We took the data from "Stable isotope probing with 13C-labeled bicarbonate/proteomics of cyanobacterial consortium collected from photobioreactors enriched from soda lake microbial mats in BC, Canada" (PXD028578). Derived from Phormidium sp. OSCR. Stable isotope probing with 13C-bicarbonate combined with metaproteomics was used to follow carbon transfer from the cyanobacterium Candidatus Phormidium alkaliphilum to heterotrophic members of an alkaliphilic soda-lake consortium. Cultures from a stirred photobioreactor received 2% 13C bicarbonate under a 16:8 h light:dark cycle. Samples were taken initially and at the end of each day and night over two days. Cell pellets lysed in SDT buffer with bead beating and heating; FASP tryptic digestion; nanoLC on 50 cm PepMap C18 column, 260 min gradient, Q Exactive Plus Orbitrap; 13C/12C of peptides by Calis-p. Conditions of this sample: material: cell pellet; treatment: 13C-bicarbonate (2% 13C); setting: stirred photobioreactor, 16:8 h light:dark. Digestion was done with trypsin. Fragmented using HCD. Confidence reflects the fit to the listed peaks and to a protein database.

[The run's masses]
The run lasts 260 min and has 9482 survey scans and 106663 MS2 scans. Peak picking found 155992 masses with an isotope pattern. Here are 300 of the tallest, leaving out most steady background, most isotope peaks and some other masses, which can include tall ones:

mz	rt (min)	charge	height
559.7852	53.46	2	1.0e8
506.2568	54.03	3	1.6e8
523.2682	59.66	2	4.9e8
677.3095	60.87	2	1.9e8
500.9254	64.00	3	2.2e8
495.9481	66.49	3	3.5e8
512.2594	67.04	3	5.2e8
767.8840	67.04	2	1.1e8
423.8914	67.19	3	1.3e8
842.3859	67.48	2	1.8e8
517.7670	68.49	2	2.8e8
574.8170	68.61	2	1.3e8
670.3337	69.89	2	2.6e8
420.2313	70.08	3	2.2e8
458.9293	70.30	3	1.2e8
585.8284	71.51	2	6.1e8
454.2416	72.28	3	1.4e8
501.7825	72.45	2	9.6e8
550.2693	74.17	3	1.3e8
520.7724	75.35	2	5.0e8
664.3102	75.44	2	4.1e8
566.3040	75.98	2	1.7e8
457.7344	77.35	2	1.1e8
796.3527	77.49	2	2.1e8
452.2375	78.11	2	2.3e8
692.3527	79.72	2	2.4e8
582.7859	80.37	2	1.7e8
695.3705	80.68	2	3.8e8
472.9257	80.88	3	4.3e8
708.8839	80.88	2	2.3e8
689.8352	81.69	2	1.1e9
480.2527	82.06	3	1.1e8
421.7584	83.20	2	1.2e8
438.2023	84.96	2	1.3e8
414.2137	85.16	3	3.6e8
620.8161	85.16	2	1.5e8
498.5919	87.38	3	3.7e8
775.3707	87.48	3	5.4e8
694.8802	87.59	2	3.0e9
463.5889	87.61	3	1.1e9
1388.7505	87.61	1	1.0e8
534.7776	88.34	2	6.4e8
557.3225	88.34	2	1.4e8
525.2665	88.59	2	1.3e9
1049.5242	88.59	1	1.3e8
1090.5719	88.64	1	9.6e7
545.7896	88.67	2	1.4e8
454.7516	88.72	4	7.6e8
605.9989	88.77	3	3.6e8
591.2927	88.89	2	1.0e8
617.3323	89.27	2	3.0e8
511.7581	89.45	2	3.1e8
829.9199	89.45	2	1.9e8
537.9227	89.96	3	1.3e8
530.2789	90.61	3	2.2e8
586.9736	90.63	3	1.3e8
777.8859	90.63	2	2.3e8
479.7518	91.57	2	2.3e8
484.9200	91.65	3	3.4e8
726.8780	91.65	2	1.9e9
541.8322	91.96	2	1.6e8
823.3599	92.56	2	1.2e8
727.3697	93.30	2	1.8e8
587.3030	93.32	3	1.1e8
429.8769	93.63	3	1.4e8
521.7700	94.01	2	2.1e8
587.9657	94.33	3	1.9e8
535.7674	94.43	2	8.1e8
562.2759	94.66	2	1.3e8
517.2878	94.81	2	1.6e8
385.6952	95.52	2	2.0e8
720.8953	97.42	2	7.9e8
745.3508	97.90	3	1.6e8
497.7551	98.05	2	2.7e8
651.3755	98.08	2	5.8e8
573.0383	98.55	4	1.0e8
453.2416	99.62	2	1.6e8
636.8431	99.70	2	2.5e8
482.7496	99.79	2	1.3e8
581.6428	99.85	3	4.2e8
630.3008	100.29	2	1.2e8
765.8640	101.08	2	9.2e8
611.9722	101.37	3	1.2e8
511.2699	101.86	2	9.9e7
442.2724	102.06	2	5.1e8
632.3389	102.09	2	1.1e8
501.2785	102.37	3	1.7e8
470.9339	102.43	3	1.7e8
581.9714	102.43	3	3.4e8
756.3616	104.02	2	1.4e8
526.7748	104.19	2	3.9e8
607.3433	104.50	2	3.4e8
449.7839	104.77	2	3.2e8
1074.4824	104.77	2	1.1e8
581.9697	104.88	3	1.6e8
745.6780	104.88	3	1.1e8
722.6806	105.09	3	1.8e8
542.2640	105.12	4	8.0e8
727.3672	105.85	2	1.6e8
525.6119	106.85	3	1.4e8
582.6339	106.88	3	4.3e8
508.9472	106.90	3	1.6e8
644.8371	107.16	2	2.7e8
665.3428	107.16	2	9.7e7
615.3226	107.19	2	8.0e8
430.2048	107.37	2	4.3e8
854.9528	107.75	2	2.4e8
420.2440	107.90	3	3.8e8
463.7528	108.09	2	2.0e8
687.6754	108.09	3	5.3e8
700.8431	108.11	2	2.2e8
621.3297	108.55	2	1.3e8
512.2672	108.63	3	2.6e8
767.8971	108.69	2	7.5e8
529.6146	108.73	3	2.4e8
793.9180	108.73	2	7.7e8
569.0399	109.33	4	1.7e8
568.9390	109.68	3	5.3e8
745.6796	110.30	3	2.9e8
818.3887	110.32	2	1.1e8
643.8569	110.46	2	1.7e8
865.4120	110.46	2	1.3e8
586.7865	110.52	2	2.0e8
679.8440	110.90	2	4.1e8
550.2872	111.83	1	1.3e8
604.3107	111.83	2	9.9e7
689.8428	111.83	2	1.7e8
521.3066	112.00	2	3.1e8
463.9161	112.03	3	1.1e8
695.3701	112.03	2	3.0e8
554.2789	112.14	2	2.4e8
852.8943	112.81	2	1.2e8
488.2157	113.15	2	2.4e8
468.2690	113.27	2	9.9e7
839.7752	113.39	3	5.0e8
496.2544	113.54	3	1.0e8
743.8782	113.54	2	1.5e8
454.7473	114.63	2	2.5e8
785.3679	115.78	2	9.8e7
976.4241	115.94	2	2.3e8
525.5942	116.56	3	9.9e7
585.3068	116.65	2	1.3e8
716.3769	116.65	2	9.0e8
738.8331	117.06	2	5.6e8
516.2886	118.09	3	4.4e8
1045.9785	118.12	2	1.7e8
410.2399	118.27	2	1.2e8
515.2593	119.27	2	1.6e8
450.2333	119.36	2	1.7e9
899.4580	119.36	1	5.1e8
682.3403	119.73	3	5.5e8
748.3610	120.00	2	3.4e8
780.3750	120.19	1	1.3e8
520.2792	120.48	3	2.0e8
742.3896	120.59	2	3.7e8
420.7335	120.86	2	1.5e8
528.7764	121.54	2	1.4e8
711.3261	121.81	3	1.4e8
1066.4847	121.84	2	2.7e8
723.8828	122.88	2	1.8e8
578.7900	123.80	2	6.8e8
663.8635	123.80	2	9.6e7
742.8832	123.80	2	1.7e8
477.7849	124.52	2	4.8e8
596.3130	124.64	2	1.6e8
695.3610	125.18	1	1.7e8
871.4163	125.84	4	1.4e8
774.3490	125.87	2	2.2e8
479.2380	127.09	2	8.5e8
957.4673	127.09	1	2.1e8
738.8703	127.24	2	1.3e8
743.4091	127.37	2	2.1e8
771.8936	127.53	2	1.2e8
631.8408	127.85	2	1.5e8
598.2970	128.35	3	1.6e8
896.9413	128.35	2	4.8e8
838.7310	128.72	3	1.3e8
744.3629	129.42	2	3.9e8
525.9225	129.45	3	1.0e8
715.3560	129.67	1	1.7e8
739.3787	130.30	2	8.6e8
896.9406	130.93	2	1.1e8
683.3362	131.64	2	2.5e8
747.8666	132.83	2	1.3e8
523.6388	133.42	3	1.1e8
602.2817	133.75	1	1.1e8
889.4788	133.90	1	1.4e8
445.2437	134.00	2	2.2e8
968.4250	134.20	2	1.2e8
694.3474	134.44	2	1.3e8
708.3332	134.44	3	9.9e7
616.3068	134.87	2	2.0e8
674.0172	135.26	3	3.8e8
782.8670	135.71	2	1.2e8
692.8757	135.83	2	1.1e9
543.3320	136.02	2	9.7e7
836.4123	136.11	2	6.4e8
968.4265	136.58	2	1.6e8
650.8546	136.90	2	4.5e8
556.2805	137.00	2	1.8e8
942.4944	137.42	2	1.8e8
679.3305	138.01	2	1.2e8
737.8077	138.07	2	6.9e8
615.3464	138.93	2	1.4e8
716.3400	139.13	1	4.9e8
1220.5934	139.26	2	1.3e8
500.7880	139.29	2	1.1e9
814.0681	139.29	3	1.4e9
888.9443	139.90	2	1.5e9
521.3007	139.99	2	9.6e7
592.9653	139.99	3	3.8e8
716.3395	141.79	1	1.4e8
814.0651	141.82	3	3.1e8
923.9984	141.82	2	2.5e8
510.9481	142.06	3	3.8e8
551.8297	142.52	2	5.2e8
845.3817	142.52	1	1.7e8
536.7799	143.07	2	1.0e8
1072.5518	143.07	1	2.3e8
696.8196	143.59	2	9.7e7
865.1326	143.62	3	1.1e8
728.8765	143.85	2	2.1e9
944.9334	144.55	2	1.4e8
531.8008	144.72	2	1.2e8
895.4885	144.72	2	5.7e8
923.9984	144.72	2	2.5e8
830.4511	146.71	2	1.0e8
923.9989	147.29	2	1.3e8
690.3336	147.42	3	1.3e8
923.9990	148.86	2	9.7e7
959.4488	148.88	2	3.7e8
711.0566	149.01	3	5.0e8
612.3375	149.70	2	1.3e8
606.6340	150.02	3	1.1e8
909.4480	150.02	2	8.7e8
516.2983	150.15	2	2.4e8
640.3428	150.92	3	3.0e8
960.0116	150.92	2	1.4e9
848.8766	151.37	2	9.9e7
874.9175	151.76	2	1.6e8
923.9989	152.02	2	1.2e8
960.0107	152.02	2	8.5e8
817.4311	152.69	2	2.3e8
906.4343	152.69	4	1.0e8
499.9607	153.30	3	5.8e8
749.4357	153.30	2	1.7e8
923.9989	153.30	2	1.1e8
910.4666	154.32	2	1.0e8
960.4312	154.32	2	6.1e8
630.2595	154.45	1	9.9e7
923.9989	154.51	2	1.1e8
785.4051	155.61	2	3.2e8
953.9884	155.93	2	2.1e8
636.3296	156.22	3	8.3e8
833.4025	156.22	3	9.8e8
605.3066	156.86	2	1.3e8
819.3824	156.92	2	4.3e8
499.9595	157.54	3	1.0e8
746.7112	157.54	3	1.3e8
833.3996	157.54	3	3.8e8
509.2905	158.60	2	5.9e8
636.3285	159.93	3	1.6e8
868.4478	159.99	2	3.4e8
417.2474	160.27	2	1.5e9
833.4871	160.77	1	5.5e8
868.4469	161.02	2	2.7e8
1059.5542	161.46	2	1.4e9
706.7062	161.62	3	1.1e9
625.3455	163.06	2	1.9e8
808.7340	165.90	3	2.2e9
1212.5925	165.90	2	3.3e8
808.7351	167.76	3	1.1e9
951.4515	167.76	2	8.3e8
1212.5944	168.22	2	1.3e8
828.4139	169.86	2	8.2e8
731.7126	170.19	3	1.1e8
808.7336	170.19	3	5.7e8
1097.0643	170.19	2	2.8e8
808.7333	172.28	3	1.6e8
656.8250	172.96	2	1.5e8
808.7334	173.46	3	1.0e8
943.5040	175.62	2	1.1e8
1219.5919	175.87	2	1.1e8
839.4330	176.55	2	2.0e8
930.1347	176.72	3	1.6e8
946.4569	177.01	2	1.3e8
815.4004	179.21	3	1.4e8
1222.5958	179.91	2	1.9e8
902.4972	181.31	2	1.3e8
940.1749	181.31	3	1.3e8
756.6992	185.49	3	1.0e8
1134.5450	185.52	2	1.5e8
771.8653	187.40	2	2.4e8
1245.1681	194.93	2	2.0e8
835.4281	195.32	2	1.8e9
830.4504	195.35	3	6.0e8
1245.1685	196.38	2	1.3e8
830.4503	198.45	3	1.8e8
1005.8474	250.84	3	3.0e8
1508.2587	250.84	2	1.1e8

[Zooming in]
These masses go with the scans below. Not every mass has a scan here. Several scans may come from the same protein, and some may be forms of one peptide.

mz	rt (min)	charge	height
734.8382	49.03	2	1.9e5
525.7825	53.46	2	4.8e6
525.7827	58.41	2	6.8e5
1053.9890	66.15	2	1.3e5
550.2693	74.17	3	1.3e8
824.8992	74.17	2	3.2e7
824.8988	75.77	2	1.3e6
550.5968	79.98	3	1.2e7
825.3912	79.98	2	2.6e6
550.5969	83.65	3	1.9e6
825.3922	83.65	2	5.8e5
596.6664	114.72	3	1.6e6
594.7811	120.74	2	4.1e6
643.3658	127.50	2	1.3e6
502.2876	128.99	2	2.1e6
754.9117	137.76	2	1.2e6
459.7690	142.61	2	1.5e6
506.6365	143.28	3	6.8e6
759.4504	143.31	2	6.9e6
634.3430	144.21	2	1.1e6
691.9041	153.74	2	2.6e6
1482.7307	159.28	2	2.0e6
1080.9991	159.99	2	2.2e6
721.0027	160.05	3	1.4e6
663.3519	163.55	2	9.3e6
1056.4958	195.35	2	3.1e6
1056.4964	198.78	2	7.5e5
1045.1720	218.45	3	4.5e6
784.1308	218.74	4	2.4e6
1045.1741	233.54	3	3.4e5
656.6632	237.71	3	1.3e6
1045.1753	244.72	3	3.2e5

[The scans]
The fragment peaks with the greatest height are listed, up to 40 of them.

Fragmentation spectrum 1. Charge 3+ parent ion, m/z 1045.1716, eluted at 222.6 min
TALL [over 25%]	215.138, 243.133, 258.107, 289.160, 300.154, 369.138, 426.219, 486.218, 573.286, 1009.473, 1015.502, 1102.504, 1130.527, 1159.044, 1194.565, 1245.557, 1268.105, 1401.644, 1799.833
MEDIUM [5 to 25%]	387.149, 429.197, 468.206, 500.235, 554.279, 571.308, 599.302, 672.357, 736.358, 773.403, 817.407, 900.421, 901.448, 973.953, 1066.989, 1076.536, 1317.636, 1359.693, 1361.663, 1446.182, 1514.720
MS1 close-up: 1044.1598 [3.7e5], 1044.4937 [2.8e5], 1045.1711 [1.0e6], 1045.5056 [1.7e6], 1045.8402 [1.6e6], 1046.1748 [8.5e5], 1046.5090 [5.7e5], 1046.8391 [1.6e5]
Matched peaks: none
Leading candidate: not identified

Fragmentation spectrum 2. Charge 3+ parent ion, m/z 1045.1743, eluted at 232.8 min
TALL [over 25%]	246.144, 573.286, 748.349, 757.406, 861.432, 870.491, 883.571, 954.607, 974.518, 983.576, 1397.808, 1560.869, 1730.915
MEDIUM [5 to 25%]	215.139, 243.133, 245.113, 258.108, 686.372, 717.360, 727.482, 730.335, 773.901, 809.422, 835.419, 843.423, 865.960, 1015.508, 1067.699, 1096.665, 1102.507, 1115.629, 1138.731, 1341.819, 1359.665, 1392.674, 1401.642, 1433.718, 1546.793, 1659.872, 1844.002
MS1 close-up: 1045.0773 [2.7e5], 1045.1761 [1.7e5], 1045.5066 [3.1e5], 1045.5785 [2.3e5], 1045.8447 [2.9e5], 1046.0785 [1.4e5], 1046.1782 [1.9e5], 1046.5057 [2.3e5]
Matched peaks: none
Leading candidate: no peptide assigned

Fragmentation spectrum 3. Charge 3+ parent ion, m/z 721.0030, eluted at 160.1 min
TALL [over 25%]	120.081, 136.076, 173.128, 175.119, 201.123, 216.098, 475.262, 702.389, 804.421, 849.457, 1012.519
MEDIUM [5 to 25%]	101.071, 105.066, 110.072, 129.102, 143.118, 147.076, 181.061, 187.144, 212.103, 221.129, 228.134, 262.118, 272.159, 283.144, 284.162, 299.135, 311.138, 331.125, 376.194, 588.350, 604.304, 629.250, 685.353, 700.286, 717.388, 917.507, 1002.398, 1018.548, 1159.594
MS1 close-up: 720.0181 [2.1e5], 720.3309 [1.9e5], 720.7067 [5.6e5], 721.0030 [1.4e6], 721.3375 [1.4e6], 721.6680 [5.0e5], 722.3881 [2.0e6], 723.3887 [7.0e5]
Matched peaks: y1 +R 175.119; y3 +NS 376.194; y4 +V 475.262; y5 +L 588.350; y6 +N 702.389; y7 +F 849.457; y8 +Y 1012.519; y9 +F 1159.594; b2 +SQ 216.098; b3 +D 331.125; b6 +PNS 629.250; b7 +A 700.286; internal-PN 212.103; internal-NL 228.134; internal-FN 262.118; internal-FY-CO 283.144; internal-PNS 299.135; internal-FY 311.138; immonium Q 101.071; immonium F 120.081; immonium Y 136.076
Leading candidate: SQDPNSASSQFYFNLVNSR 99%

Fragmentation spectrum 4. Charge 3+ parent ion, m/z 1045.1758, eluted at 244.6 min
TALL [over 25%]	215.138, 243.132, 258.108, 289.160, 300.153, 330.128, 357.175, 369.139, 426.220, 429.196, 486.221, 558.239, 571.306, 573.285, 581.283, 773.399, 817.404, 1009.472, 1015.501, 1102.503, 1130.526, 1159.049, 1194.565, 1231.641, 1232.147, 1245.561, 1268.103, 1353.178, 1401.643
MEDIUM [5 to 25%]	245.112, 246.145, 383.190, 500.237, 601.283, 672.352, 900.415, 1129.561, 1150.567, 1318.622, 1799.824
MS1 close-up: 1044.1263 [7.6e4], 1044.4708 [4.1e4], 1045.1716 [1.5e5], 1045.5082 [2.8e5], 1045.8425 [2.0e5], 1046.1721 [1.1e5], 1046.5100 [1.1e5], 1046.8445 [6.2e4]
Matched peaks: none
Leading candidate: unassigned

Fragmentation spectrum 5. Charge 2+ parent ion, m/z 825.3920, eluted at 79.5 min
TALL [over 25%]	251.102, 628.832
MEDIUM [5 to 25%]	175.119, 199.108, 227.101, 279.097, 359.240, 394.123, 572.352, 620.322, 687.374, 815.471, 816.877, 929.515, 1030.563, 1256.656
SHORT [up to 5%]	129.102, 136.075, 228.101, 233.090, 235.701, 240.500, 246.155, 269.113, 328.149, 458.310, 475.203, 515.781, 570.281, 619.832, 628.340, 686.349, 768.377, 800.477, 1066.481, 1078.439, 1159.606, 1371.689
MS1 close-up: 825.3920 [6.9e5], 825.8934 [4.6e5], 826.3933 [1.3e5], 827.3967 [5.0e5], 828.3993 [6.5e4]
Matched peaks: y1 +R 175.119; y2 +A 246.155; y3 +L 359.240; y4 +V 458.310; y5 +N 572.352; y6 +N[Deamidated] 687.374; y7 +K 815.471; y8 +N 929.515; y9 +T 1030.563; y9^2 515.781; y10 +E 1159.606; y11 +P 1256.656; y11^2 628.832; y12 +D 1371.689; y12^2 686.349; b2 +DY 279.097; b3 +D 394.123; b9 1078.439; y11-H2O^2 619.832; y11-NH3^2 620.322; a2 251.102; parent-NH3^2 816.877; internal-PE-CO 199.108; internal-PE 227.101; internal-PET 328.149; immonium Y 136.075
Leading candidate: DYDPETNKN[Deamidated]NVLAR 98%

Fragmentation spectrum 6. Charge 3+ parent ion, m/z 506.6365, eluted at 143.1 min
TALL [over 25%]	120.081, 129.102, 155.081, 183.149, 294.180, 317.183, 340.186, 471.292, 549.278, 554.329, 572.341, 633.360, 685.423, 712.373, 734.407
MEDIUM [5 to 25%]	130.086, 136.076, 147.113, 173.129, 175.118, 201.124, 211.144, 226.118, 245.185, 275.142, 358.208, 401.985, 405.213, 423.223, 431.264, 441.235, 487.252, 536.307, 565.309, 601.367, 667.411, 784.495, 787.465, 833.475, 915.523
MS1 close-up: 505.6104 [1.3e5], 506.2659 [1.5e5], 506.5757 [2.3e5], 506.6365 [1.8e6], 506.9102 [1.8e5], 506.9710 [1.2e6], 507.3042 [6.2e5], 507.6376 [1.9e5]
Matched peaks: y1 +K 147.113; y2 +F 294.180; y3 +E 423.223; y4 +L 536.307; y5 +P 633.360; y5^2 317.183; y6 +T 734.407; y7 +V 833.475; b4 358.208; b5 +I 471.292; b6 +T 572.341; b7 +L 685.423; b8 +V 784.495; y1-H2O 129.102; y1-NH3 130.086; y3-H2O 405.213; b6-H2O 554.329; b7-H2O 667.411; internal-VT-CO 173.129; internal-PL-CO 183.149; internal-VT 201.124; internal-PL 211.144; internal-PLE 340.186; internal-TPLE 441.235; internal-PLEF 487.252; immonium F 120.081
Leading candidate: KGTAITLVTPLEFK 99%

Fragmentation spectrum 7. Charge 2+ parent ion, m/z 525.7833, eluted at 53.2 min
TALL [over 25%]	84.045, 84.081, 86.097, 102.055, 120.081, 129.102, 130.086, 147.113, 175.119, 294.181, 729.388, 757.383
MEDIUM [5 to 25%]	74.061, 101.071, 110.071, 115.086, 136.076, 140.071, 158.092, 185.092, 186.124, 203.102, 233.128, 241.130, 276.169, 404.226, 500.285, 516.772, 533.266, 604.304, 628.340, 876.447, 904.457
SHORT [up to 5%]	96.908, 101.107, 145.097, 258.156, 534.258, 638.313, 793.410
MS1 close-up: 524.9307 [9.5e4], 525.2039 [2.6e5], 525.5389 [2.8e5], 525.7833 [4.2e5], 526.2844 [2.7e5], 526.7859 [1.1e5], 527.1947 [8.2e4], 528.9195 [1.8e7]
Matched peaks: y1 +K 147.113; y2 +F 294.181; y6 793.410; b2 +TR 258.156; b4 +LE 500.285; b5 +Q 628.340; b6 +E 757.383; b7 +F 904.457; y1-H2O 129.102; y1-NH3 130.086; y2-H2O 276.169; y4-H2O 533.266; y4-NH3 534.258; b2-NH3 241.130; a1 74.061; a6 729.388; parent-H2O^2 516.772; immonium E-H2O 84.045; immonium K-NH3 84.081; immonium L/I 86.097; immonium Q 101.071; immonium K 101.107; immonium E 102.055; immonium F 120.081
Leading candidate: TRLEQEFK 99%

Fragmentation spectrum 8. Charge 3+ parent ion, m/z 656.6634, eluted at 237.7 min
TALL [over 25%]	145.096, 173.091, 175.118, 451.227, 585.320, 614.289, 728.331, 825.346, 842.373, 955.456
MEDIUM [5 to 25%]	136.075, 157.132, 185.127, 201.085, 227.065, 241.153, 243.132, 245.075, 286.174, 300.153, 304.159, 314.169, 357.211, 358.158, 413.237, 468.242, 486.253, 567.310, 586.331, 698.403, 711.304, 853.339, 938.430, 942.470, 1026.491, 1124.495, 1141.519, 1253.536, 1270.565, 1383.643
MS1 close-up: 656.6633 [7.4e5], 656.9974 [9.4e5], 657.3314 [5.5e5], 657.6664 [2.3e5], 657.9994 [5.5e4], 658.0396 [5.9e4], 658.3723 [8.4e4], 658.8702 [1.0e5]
Matched peaks: none
Leading candidate: unassigned

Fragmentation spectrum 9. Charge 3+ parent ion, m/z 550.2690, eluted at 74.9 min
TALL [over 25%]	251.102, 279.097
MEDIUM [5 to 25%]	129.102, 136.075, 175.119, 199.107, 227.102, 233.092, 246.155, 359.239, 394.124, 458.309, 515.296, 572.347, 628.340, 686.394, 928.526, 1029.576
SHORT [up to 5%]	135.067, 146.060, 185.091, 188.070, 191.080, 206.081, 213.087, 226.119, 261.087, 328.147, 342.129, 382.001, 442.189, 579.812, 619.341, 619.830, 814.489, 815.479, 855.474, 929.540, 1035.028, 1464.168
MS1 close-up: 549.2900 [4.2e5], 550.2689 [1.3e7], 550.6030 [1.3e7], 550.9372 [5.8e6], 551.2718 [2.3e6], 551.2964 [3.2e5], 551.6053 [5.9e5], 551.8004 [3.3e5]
Relative to scan 5, the neutral mass is about 0.98 Da lighter. Recurring here: that scan's b2, b3, y1, y2, y3, y4 and y5. Moved by the same mass, divided by the ion's charge: scan 5's y6 to 686.394, y7 to 814.489, y8 to 928.526, y9 to 1029.576, y9^2 to 515.296.
Matched peaks: y1 +R 175.119; y2 +A 246.155; y3 +L 359.239; y4 +V 458.309; y5 +N 572.347; y6 +N 686.394; y7 +K 814.489; y8 +N 928.526; y9 +T 1029.576; y9^2 515.296; y10^2 +E 579.812; y11^2 +P 628.340; b2 +DY 279.097; b3 +D 394.124; y11-H2O^2 619.341; y11-NH3^2 619.830; b2-H2O 261.087; a2 251.102; internal-DP-CO 185.091; internal-PE-CO 199.107; internal-DP 213.087; internal-PE 227.102; internal-PET 328.147; internal-DPE 342.129; internal-PETN 442.189; immonium Y 136.075
Leading candidate: DYDPETNKNNVLAR 99%

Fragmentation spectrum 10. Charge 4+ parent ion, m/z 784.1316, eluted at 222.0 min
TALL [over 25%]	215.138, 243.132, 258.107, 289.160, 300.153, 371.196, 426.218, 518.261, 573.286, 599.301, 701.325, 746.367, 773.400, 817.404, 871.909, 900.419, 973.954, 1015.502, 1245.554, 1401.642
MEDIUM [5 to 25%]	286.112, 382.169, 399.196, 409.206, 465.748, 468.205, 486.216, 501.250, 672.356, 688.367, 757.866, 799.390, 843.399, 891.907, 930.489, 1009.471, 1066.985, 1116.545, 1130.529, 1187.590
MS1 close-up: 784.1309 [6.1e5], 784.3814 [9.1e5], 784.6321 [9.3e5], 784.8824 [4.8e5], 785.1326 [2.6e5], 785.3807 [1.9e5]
Matched peaks: none
Leading candidate: no peptide assigned

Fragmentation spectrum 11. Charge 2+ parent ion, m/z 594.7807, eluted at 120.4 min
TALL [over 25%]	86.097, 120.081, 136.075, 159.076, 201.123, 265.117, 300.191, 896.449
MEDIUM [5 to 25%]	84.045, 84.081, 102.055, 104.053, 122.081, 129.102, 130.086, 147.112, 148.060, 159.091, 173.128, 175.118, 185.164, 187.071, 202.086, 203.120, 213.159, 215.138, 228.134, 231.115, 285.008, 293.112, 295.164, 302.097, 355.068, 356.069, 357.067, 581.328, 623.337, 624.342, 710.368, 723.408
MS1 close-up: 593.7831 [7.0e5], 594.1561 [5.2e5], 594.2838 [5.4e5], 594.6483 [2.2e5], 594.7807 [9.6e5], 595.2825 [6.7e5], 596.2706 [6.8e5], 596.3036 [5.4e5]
Matched peaks: y1 +K 147.112; y5 581.328; y6 +E 710.368; y7 +W 896.449; b2 +YE 293.112; y1-H2O 129.102; y1-NH3 130.086; a2 265.117; internal-AS 159.076; immonium E-H2O 84.045; immonium K-NH3 84.081; immonium L/I 86.097; immonium E 102.055; immonium Y 136.075; immonium W 159.091
Leading candidate: YEWEASYLK 99%

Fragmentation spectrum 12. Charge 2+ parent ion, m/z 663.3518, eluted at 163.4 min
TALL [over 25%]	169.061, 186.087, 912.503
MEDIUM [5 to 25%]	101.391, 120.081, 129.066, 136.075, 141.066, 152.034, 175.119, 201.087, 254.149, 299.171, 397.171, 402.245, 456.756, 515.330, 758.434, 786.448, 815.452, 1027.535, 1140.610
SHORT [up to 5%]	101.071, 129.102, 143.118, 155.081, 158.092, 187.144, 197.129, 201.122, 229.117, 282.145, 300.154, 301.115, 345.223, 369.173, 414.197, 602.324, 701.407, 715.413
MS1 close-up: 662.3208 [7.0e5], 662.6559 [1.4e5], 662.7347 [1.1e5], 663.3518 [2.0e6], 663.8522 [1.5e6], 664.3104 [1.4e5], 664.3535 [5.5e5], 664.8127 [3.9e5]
Matched peaks: y1 +R 175.119; y3 +GL 345.223; y4 +G 402.245; y5 +L 515.330; y6 +W 701.407; y7 +G 758.434; y8 +G 815.452; y9 +P 912.503; y9^2 456.756; y10 +D 1027.535; y11 +L 1140.610; b2 +GQ 186.087; b3 +L 299.171; b4 +D 414.197; b2-NH3 169.061; b3-NH3 282.145; b4-NH3 397.171; a2 158.092; internal-PG 155.081; internal-LD-CO 201.122; internal-LD 229.117; immonium Q 101.071
Leading candidate: GQLDPGGWLGGLR 99%

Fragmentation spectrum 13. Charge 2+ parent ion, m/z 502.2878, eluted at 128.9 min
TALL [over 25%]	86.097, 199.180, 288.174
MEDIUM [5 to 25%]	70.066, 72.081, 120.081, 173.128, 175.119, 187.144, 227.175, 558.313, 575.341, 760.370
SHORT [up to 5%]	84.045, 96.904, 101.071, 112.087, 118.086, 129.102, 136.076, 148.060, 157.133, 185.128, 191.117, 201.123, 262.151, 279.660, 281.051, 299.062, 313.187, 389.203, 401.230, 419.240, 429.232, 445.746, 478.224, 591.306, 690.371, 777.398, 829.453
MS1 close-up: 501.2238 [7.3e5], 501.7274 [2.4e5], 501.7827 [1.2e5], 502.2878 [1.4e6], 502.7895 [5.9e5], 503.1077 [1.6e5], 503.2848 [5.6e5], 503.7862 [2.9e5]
Matched peaks: y1 +R 175.119; y4 +PFR 575.341; y4^2 288.174; y5 +D 690.371; y6 +S 777.398; y6^2 389.203; y7^2 +L 445.746; b2 +LL 227.175; b4 +SD 429.232; b7 +PFR 829.453; y4-NH3 558.313; y4-NH3^2 279.660; y6-NH3 760.370; a2 199.180; internal-LS-CO 173.128; internal-LS 201.123; internal-PFR 401.230; immonium P 70.066; immonium L/I 86.097; immonium R-NH3 112.087; immonium F 120.081
Leading candidate: LLSDPFRR 98%

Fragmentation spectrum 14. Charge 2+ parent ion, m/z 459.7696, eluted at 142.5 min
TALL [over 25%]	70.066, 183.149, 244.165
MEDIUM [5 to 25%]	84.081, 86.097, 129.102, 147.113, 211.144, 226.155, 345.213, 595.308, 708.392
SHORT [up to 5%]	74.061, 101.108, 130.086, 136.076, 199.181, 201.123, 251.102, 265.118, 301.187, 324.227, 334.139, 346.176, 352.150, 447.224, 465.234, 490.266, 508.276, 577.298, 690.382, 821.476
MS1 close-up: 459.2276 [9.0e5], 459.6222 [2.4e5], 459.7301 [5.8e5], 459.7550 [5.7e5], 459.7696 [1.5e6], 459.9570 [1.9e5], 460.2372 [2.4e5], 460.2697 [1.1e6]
Matched peaks: y1 +K 147.113; y2 +P 244.165; y3 +T 345.213; y4 +Y 508.276; y5 +S 595.308; y6 +L 708.392; y7 +L 821.476; b2 +PL 211.144; b3 +L 324.227; y1-H2O 129.102; y1-NH3 130.086; y2-H2O 226.155; y4-H2O 490.266; y5-H2O 577.298; y6-H2O 690.382; a2 183.149; internal-LS 201.123; internal-SY 251.102; internal-YT 265.118; internal-SYT-H2O 334.139; internal-SYT 352.150; internal-LSYT 465.234; immonium P 70.066; immonium T 74.061; immonium K-NH3 84.081; immonium L/I 86.097; immonium K 101.108; immonium Y 136.076
Leading candidate: PLLSYTPK 99%

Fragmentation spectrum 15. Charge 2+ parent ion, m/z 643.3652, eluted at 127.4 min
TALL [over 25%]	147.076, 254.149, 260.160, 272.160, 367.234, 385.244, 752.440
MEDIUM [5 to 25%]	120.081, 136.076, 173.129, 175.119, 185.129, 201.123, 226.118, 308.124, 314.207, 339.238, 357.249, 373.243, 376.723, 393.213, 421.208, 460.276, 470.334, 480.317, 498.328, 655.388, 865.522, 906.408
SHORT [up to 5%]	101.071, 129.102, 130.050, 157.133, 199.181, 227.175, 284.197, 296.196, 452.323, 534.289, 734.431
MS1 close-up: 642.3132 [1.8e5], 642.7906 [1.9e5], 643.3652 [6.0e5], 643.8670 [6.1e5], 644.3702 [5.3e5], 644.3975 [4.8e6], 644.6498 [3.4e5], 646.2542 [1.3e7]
Matched peaks: y1 +R 175.119; y7 655.388; y8 +P 752.440; y8^2 376.723; y9 +L 865.522; b2 +IS 201.123; b4 +GY 421.208; b5 +L 534.289; a2 173.129; a4 393.213; internal-SGY 308.124; immonium Y 136.076
Leading candidate: ISGYLPPGGIGVR 90%

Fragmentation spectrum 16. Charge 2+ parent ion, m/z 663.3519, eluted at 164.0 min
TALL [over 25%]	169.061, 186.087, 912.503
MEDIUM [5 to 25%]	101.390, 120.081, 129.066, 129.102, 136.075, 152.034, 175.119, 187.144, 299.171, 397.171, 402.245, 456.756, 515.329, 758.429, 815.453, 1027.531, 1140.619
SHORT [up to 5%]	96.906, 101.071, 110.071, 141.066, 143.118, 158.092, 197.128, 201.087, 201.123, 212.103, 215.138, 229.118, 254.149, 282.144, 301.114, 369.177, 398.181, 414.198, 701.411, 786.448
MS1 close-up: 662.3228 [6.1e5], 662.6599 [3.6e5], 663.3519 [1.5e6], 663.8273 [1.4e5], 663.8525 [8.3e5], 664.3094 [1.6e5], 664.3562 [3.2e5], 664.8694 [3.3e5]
The same precursor as scan 12. The peaks in common include that scan's y5, y6, y7, y8, y9, y9^2, y10 and y11.
Matched peaks: y1 +R 175.119; y4 +GGL 402.245; y5 +L 515.329; y6 +W 701.411; y7 +G 758.429; y8 +G 815.453; y9 +P 912.503; y9^2 456.756; y10 +D 1027.531; y11 +L 1140.619; b2 +GQ 186.087; b3 +L 299.171; b4 +D 414.198; b2-NH3 169.061; b3-NH3 282.144; b4-NH3 397.171; a2 158.092; internal-LD-CO 201.123; internal-PGG 212.103; internal-LD 229.118; internal-PGGW 398.181; immonium Q 101.071
Leading candidate: GQLDPGGWLGGLR 99%

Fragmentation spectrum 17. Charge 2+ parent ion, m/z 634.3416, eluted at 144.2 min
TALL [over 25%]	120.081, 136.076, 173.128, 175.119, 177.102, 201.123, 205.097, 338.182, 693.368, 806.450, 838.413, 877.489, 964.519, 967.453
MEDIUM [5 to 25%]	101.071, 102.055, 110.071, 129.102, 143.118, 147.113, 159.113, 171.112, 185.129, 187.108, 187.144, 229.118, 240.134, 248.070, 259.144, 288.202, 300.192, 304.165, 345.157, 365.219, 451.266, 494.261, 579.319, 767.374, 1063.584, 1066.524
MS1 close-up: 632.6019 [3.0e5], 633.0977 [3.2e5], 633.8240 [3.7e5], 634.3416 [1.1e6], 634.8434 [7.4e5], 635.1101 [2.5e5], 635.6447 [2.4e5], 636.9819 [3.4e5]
Matched peaks: y1 +R 175.119; y2 +Y 338.182; y3 +I 451.266; y4 +Q 579.319; y5 +N 693.368; y6 +L 806.450; y7 +A 877.489; y8 +S 964.519; y9 +V 1063.584; b2 +GF 205.097; b3 +V 304.165; a2 177.102; internal-VS-CO 159.113; internal-AL 185.129; internal-VS 187.108; immonium Q 101.071; immonium F 120.081; immonium Y 136.076
Leading candidate: GFVSALNQIYR 99%
Likely co-fragmented peptide: SLVEAC[Carbamidomethyl]LEAFK (2+), giving y1 147.113; b2 201.123; b3 300.192; y3 365.219; y4 494.261; y6 767.374; y7 838.413; y8 967.453; y9 1066.524

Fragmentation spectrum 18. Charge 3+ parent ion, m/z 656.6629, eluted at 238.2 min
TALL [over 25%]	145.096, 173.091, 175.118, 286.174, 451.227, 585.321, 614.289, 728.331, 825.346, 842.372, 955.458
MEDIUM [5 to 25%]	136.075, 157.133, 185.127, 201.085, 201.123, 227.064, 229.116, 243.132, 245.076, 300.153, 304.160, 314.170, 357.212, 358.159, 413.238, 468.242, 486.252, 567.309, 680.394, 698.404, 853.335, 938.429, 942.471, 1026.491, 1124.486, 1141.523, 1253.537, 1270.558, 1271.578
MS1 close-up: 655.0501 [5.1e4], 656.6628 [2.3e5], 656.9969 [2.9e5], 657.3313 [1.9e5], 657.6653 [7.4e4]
Matched peaks: none
Leading candidate: no peptide assigned

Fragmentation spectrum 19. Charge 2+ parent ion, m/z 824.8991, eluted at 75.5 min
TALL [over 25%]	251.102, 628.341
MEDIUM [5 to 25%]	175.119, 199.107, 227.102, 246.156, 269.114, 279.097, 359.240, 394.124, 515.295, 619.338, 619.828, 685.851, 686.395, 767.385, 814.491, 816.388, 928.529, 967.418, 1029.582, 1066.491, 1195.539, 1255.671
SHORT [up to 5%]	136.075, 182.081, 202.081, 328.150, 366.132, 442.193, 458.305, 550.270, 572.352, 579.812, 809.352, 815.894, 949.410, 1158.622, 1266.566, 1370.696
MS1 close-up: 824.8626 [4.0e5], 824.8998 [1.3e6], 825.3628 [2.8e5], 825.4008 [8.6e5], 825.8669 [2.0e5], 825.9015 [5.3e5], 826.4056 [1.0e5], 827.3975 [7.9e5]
The same neutral mass as scan 9, at another charge. The peaks in common include that scan's y5, y6, y7, y8, y9, y9^2, y10^2 and y11^2.
Matched peaks: y1 +R 175.119; y2 +A 246.156; y3 +L 359.240; y4 +V 458.305; y5 +N 572.352; y6 +N 686.395; y7 +K 814.491; y8 +N 928.529; y9 +T 1029.582; y9^2 515.295; y10 +E 1158.622; y10^2 579.812; y11 +P 1255.671; y11^2 628.341; y12 +D 1370.696; y12^2 685.851; y13^2 +Y 767.385; b2 +DY 279.097; b3 +D 394.124; y11-H2O^2 619.338; y11-NH3^2 619.828; a2 251.102; a3 366.132; parent-H2O^2 815.894; parent-NH3^2 816.388; internal-PE-CO 199.107; internal-PE 227.102; internal-PET 328.150; internal-PETN 442.193; immonium Y 136.075
Leading candidate: DYDPETNKNNVLAR 99%

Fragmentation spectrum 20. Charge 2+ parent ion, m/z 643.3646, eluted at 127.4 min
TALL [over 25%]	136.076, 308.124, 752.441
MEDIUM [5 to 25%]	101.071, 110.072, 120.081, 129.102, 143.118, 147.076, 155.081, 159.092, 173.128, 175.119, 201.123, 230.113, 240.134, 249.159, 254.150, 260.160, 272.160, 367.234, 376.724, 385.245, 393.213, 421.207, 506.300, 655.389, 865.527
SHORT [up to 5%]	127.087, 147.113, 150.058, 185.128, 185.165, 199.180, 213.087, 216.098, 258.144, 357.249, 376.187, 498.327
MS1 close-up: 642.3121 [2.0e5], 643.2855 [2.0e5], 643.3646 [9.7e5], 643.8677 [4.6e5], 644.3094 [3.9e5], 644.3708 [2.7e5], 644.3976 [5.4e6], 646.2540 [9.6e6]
Same precursor as scan 15 and at about the same time. The peaks in common include that scan's b2, b4, y1, y7, y8, y8^2 and y9.
Matched peaks: y1 +R 175.119; y7 655.389; y8 +P 752.441; y8^2 376.724; y9 +L 865.527; b2 +IS 201.123; b3 +G 258.144; b4 +Y 421.207; b3-H2O 240.134; a2 173.128; a4 393.213; internal-PG-CO 127.087; internal-PG 155.081; internal-SGY 308.124; immonium Y 136.076
Leading candidate: ISGYLPPGGIGVR 99%

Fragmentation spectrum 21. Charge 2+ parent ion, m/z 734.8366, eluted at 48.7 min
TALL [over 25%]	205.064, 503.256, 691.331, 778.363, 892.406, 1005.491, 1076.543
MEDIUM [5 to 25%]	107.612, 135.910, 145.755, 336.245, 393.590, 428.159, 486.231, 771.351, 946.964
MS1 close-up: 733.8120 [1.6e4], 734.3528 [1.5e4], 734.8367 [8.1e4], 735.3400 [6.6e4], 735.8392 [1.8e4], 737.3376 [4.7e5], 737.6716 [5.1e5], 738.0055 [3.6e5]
Matched peaks: y5 503.256; y7 +ST 691.331; y8 +S 778.363; y9 +N 892.406; y10 +L 1005.491; y11 +A 1076.543; b2 +M[Oxidation]G 205.064; y5-NH3 486.231
Leading candidate: M[Oxidation]GSTALNSSTPSGSR 99%

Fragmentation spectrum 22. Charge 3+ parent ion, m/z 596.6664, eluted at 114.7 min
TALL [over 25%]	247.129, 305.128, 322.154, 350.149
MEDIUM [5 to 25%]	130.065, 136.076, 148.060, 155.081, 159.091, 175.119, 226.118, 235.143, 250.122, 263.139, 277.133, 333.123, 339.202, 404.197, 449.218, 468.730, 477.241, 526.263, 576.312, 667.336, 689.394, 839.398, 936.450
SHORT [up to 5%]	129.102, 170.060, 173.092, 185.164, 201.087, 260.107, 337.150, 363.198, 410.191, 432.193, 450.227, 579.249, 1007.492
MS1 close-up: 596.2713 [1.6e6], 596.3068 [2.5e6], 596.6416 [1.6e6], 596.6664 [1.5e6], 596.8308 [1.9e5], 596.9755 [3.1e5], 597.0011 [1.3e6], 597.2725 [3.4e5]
Matched peaks: y1 +R 175.119; y3 +ST 363.198; y5 +GG 477.241; y6 +V 576.312; y7 +L 689.394
Leading candidate: LSKTDINEVVLVGGSTR 90%

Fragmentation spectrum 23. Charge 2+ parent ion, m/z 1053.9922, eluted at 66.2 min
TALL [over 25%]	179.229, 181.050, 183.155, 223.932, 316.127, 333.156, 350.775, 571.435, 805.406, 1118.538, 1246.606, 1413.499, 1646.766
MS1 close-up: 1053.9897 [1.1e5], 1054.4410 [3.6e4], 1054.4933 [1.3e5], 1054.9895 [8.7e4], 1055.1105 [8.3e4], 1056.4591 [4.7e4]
Matched peaks: y2 +WQ 333.156; b6 805.406; b9 +NQA 1118.538; b10 +Q 1246.606; b14 1646.766; y2-NH3 316.127
Leading candidate: RTQQQYNQAQTNANQWQ 90%

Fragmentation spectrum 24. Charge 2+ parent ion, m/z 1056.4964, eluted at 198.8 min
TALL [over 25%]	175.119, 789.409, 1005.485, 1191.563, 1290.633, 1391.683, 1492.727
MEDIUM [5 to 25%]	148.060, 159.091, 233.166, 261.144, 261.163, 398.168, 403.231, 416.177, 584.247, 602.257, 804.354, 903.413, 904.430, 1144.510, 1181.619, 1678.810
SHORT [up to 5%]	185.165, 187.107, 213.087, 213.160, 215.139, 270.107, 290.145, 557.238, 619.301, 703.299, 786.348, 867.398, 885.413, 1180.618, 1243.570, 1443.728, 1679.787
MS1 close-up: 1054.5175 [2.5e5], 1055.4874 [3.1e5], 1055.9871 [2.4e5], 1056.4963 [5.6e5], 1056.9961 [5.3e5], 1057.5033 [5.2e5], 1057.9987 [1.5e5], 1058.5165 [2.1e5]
Matched peaks: y1 +R 175.119; y2 +D 290.145; y3 +L 403.231; y5 +TD 619.301; y7 +GL 789.409; y8 +D 904.430; y9 +T 1005.485; y10 +W 1191.563; y11 +V 1290.633; y12 +T 1391.683; y13 +T 1492.727; y14 +W 1678.810; b5-H2O 416.177; b6-H2O 602.257; b7-H2O 703.299; b8-H2O 804.354; b9-H2O 903.413; internal-LT 215.139; immonium W 159.091
Leading candidate: SSTGTWTTVWTDGLTDLDR 99%

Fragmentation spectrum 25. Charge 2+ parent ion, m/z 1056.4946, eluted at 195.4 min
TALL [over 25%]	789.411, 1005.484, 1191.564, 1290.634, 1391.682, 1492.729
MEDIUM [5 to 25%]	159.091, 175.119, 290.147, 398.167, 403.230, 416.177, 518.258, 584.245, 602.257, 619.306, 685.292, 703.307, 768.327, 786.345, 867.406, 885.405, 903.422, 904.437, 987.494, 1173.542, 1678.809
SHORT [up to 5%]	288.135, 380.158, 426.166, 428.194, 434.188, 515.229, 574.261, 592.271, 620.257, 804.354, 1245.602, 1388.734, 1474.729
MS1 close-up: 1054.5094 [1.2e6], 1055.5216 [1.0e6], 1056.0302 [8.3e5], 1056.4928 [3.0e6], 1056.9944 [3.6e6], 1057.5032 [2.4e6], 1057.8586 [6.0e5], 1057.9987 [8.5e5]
The same precursor as scan 24, but 3 min earlier. Recurring here: scan 24's y7, y8, y9, y10, y11, y12, y13 and y14.
Matched peaks: y1 +R 175.119; y2 +D 290.147; y3 +L 403.230; y4 +D 518.258; y5 +T 619.306; y7 +GL 789.411; y8 +D 904.437; y9 +T 1005.484; y10 +W 1191.564; y11 +V 1290.634; y12 +T 1391.682; y13 +T 1492.729; y14 +W 1678.809; b5 434.188; y13-H2O 1474.729; b5-H2O 416.177; b6-H2O 602.257; b7-H2O 703.307; b8-H2O 804.354; b9-H2O 903.422; internal-TW 288.135; immonium W 159.091
Leading candidate: SSTGTWTTVWTDGLTDLDR 99%

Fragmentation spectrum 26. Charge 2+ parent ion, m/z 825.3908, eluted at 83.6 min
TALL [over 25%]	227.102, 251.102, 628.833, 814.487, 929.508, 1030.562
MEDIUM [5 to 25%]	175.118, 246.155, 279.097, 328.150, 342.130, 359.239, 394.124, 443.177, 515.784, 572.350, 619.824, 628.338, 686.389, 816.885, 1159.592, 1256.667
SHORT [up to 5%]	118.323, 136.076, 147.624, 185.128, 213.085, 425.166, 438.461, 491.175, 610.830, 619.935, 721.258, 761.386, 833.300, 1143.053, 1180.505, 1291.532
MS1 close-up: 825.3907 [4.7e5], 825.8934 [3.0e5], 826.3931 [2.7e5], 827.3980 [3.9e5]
The same precursor as scan 5, but 4 min later. A modification may sit on another residue here, which would move the fragments between the two sites. The peaks in common include that scan's y2, y3, y5, y8, y9, y9^2, y11 and y11^2.
Matched peaks: y1 +R 175.118; y2 +A 246.155; y3 +L 359.239; y5 +NV 572.350; y6 +N 686.389; y7 +K 814.487; y8 +N[Deamidated] 929.508; y9 +T 1030.562; y9^2 515.784; y11 +PE 1256.667; y11^2 628.833; b2 +DY 279.097; b3 +D 394.124; b4 +P 491.175; b11 1291.532; y11-H2O^2 619.824; a2 251.102; parent-NH3^2 816.885; internal-LA 185.128; internal-DP 213.085; internal-PE 227.102; internal-PET 328.150; internal-DPE 342.130; internal-DPET 443.177; immonium Y 136.076
Leading candidate: DYDPETN[Deamidated]KNNVLAR 98%

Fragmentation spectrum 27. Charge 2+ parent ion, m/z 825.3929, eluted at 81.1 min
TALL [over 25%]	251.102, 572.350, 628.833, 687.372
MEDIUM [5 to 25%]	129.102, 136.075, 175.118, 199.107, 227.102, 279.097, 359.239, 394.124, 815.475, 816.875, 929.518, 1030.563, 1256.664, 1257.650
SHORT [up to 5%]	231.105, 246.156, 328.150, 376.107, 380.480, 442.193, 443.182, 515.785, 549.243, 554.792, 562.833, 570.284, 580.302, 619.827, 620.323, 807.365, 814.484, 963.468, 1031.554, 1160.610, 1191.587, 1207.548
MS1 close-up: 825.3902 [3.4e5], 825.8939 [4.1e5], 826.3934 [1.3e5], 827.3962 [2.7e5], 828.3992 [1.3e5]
The same precursor as scan 5, but 2 min later. The peaks in common include scan 5's y5, y6, y7, y8, y9, y9^2, y11 and y11^2.
Matched peaks: y1 +R 175.118; y2 +A 246.156; y3 +L 359.239; y5 +NV 572.350; y6 +N[Deamidated] 687.372; y7 +K 815.475; y8 +N 929.518; y9 +T 1030.563; y9^2 515.785; y10^2 +E 580.302; y11 +P 1256.664; y11^2 628.833; b2 +DY 279.097; b3 +D 394.124; y11-H2O^2 619.827; y11-NH3^2 620.323; b3-H2O 376.107; a2 251.102; parent-NH3^2 816.875; internal-PE-CO 199.107; internal-PE 227.102; internal-PET 328.150; internal-PETN 442.193; internal-PETNK 570.284; immonium Y 136.075
Leading candidate: DYDPETNKN[Deamidated]NVLAR 95%

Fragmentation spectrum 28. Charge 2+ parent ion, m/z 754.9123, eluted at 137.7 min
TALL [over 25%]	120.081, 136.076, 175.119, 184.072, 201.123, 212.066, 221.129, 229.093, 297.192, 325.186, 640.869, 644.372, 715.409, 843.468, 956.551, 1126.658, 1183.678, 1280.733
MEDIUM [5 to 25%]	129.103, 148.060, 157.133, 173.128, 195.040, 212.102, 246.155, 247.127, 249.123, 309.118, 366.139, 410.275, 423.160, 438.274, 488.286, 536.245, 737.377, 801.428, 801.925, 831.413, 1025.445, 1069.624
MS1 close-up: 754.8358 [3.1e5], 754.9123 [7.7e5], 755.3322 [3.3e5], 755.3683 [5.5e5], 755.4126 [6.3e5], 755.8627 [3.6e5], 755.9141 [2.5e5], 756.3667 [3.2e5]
Matched peaks: y1 +R 175.119; y2 +A 246.155; y4 +EI 488.286; y6 +GV 644.372; y7 +A 715.409; y8 +Q 843.468; y9 +L 956.551; y11 +GL 1126.658; y12 +G 1183.678; y13 +P 1280.733; y13^2 640.869; b2 +NN 229.093; b2-NH3 212.066; b3-NH3 309.118; b4-NH3 366.139; b5-NH3 423.160; b6-NH3 536.245; internal-NP 212.102; internal-PGGL 325.186; internal-PGGLL 438.274
Leading candidate: NNPGGLLQAGVEIAR 99%

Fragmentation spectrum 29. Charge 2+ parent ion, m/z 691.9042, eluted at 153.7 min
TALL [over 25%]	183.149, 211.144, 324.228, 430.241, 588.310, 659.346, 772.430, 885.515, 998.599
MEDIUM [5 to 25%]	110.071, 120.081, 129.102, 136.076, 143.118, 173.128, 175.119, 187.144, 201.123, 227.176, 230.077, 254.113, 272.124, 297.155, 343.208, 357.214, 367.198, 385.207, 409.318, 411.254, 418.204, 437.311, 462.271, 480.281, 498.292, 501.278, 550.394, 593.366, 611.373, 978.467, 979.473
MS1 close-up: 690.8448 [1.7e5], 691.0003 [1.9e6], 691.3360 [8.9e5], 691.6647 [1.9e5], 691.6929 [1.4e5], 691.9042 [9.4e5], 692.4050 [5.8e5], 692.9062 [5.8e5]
Matched peaks: y1 +R 175.119; y3 +PA 343.208; y4 +S 430.241; y5 +A 501.278; y6 +S 588.310; y7 +A 659.346; y8 +L 772.430; y9 +I 885.515; y10 +L 998.599; b3 +SSP 272.124; b4 +I 385.207; b5 +L 498.292; b6 +I 611.373; b3-H2O 254.113; b4-H2O 367.198; b5-H2O 480.281; b6-H2O 593.366; a4 357.214; internal-PI-CO 183.149; internal-PI 211.144; internal-IL 227.176; internal-PIL 324.228; internal-PILI 437.311; internal-PILIL 550.394
Leading candidate: SSPILILASASPAR 99%

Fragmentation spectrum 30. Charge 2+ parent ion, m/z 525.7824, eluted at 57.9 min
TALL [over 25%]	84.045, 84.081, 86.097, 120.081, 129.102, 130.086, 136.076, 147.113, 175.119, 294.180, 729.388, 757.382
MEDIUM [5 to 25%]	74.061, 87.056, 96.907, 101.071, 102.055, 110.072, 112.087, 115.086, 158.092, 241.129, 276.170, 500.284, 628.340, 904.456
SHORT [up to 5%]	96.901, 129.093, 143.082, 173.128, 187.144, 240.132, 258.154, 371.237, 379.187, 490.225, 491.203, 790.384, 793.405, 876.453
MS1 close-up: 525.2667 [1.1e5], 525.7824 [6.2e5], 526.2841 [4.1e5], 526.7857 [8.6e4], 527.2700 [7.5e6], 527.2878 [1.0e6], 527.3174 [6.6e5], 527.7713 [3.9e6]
The same precursor as scan 7, but 5 min later. The peaks in common include that scan's b2, b4, b5, b6, b7, y1, y2 and y6.
Matched peaks: y1 +K 147.113; y2 +F 294.180; y6 793.405; b2 +TR 258.154; b3 +L 371.237; b4 +E 500.284; b5 +Q 628.340; b6 +E 757.382; b7 +F 904.456; y1-H2O 129.102; y1-NH3 130.086; y2-H2O 276.170; b2-NH3 241.129; a1 74.061; a6 729.388; a7 876.453; immonium E-H2O 84.045; immonium K-NH3 84.081; immonium L/I 86.097; immonium Q 101.071; immonium E 102.055; immonium R-NH3 112.087; immonium F 120.081
Leading candidate: TRLEQEFK 99%

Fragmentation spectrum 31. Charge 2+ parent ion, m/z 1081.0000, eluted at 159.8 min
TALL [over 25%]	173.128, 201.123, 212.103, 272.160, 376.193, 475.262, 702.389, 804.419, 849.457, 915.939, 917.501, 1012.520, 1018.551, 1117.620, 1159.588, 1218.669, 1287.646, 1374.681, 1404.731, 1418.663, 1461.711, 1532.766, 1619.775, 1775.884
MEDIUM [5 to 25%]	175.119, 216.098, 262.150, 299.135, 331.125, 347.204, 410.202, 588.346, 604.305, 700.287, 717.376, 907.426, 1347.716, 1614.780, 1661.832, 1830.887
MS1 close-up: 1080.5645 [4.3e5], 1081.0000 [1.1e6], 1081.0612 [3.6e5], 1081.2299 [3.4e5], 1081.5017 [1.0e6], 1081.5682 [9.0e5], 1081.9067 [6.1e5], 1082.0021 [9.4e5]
Same neutral mass as scan 3, in a different charge state and at about the same time. Recurring here: scan 3's y1, y3, y4, y5, y6, y7, y8 and y9.
Matched peaks: y1 +R 175.119; y2 +S 262.150; y3 +N 376.193; y4 +V 475.262; y5 +L 588.346; y6 +N 702.389; y7 +F 849.457; y8 +Y 1012.520; y9 +F 1159.588; y10 +Q 1287.646; y11 +S 1374.681; y12 +S 1461.711; y14 +SA 1619.775; y16 +PN 1830.887; y16^2 915.939; b2 +SQ 216.098; b3 +D 331.125; b7 700.287; y16-NH3^2 907.426; internal-PN 212.103; internal-PNS 299.135
Leading candidate: SQDPNSASSQFYFNLVNSR 99%

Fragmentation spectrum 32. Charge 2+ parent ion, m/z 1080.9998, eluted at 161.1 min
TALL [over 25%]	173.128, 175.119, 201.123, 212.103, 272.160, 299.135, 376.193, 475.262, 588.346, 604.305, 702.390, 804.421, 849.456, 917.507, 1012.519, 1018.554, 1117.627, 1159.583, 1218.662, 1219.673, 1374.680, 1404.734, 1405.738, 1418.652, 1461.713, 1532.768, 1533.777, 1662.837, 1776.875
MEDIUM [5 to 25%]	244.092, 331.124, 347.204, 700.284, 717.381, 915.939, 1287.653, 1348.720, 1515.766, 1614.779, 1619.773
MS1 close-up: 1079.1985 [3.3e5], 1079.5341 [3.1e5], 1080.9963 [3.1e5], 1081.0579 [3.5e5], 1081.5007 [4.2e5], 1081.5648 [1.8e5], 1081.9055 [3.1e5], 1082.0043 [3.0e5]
The same precursor as scan 31. The peaks in common include that scan's y7, y8, y9, y10, y11, y12, y14 and y16^2.
Matched peaks: y1 +R 175.119; y3 +NS 376.193; y4 +V 475.262; y5 +L 588.346; y6 +N 702.390; y7 +F 849.456; y8 +Y 1012.519; y9 +F 1159.583; y10 +Q 1287.653; y11 +S 1374.680; y12 +S 1461.713; y14 +SA 1619.773; y16^2 +PN 915.939; b3 +SQD 331.124; b7 700.284; internal-PN 212.103; internal-QD 244.092; internal-PNS 299.135
Leading candidate: SQDPNSASSQFYFNLVNSR 99%

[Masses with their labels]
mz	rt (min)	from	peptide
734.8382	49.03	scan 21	M[Oxidation]GSTALNSSTPSGSR
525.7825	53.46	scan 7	TRLEQEFK
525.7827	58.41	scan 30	TRLEQEFK
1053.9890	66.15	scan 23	RTQQQYNQAQTNANQWQ
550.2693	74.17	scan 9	DYDPETNKNNVLAR
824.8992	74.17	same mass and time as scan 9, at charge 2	DYDPETNKNNVLAR
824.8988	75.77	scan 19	DYDPETNKNNVLAR
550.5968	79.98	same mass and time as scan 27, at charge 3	DYDPETNKN[Deamidated]NVLAR
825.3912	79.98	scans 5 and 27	DYDPETNKN[Deamidated]NVLAR
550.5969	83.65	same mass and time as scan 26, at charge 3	DYDPETN[Deamidated]KNNVLAR
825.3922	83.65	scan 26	DYDPETN[Deamidated]KNNVLAR
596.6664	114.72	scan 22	LSKTDINEVVLVGGSTR
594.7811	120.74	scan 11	YEWEASYLK
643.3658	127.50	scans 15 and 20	ISGYLPPGGIGVR
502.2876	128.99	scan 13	LLSDPFRR
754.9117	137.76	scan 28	NNPGGLLQAGVEIAR
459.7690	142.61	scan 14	PLLSYTPK
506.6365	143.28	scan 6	KGTAITLVTPLEFK
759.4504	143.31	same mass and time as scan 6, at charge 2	KGTAITLVTPLEFK
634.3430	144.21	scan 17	GFVSALNQIYR
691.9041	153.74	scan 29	SSPILILASASPAR
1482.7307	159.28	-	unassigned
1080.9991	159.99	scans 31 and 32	SQDPNSASSQFYFNLVNSR
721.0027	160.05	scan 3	SQDPNSASSQFYFNLVNSR
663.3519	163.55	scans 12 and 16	GQLDPGGWLGGLR
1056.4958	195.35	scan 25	SSTGTWTTVWTDGLTDLDR
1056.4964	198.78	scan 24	SSTGTWTTVWTDGLTDLDR
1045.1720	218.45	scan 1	unassigned
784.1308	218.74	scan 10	unassigned
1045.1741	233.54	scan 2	unassigned
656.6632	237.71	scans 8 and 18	unassigned
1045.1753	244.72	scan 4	unassigned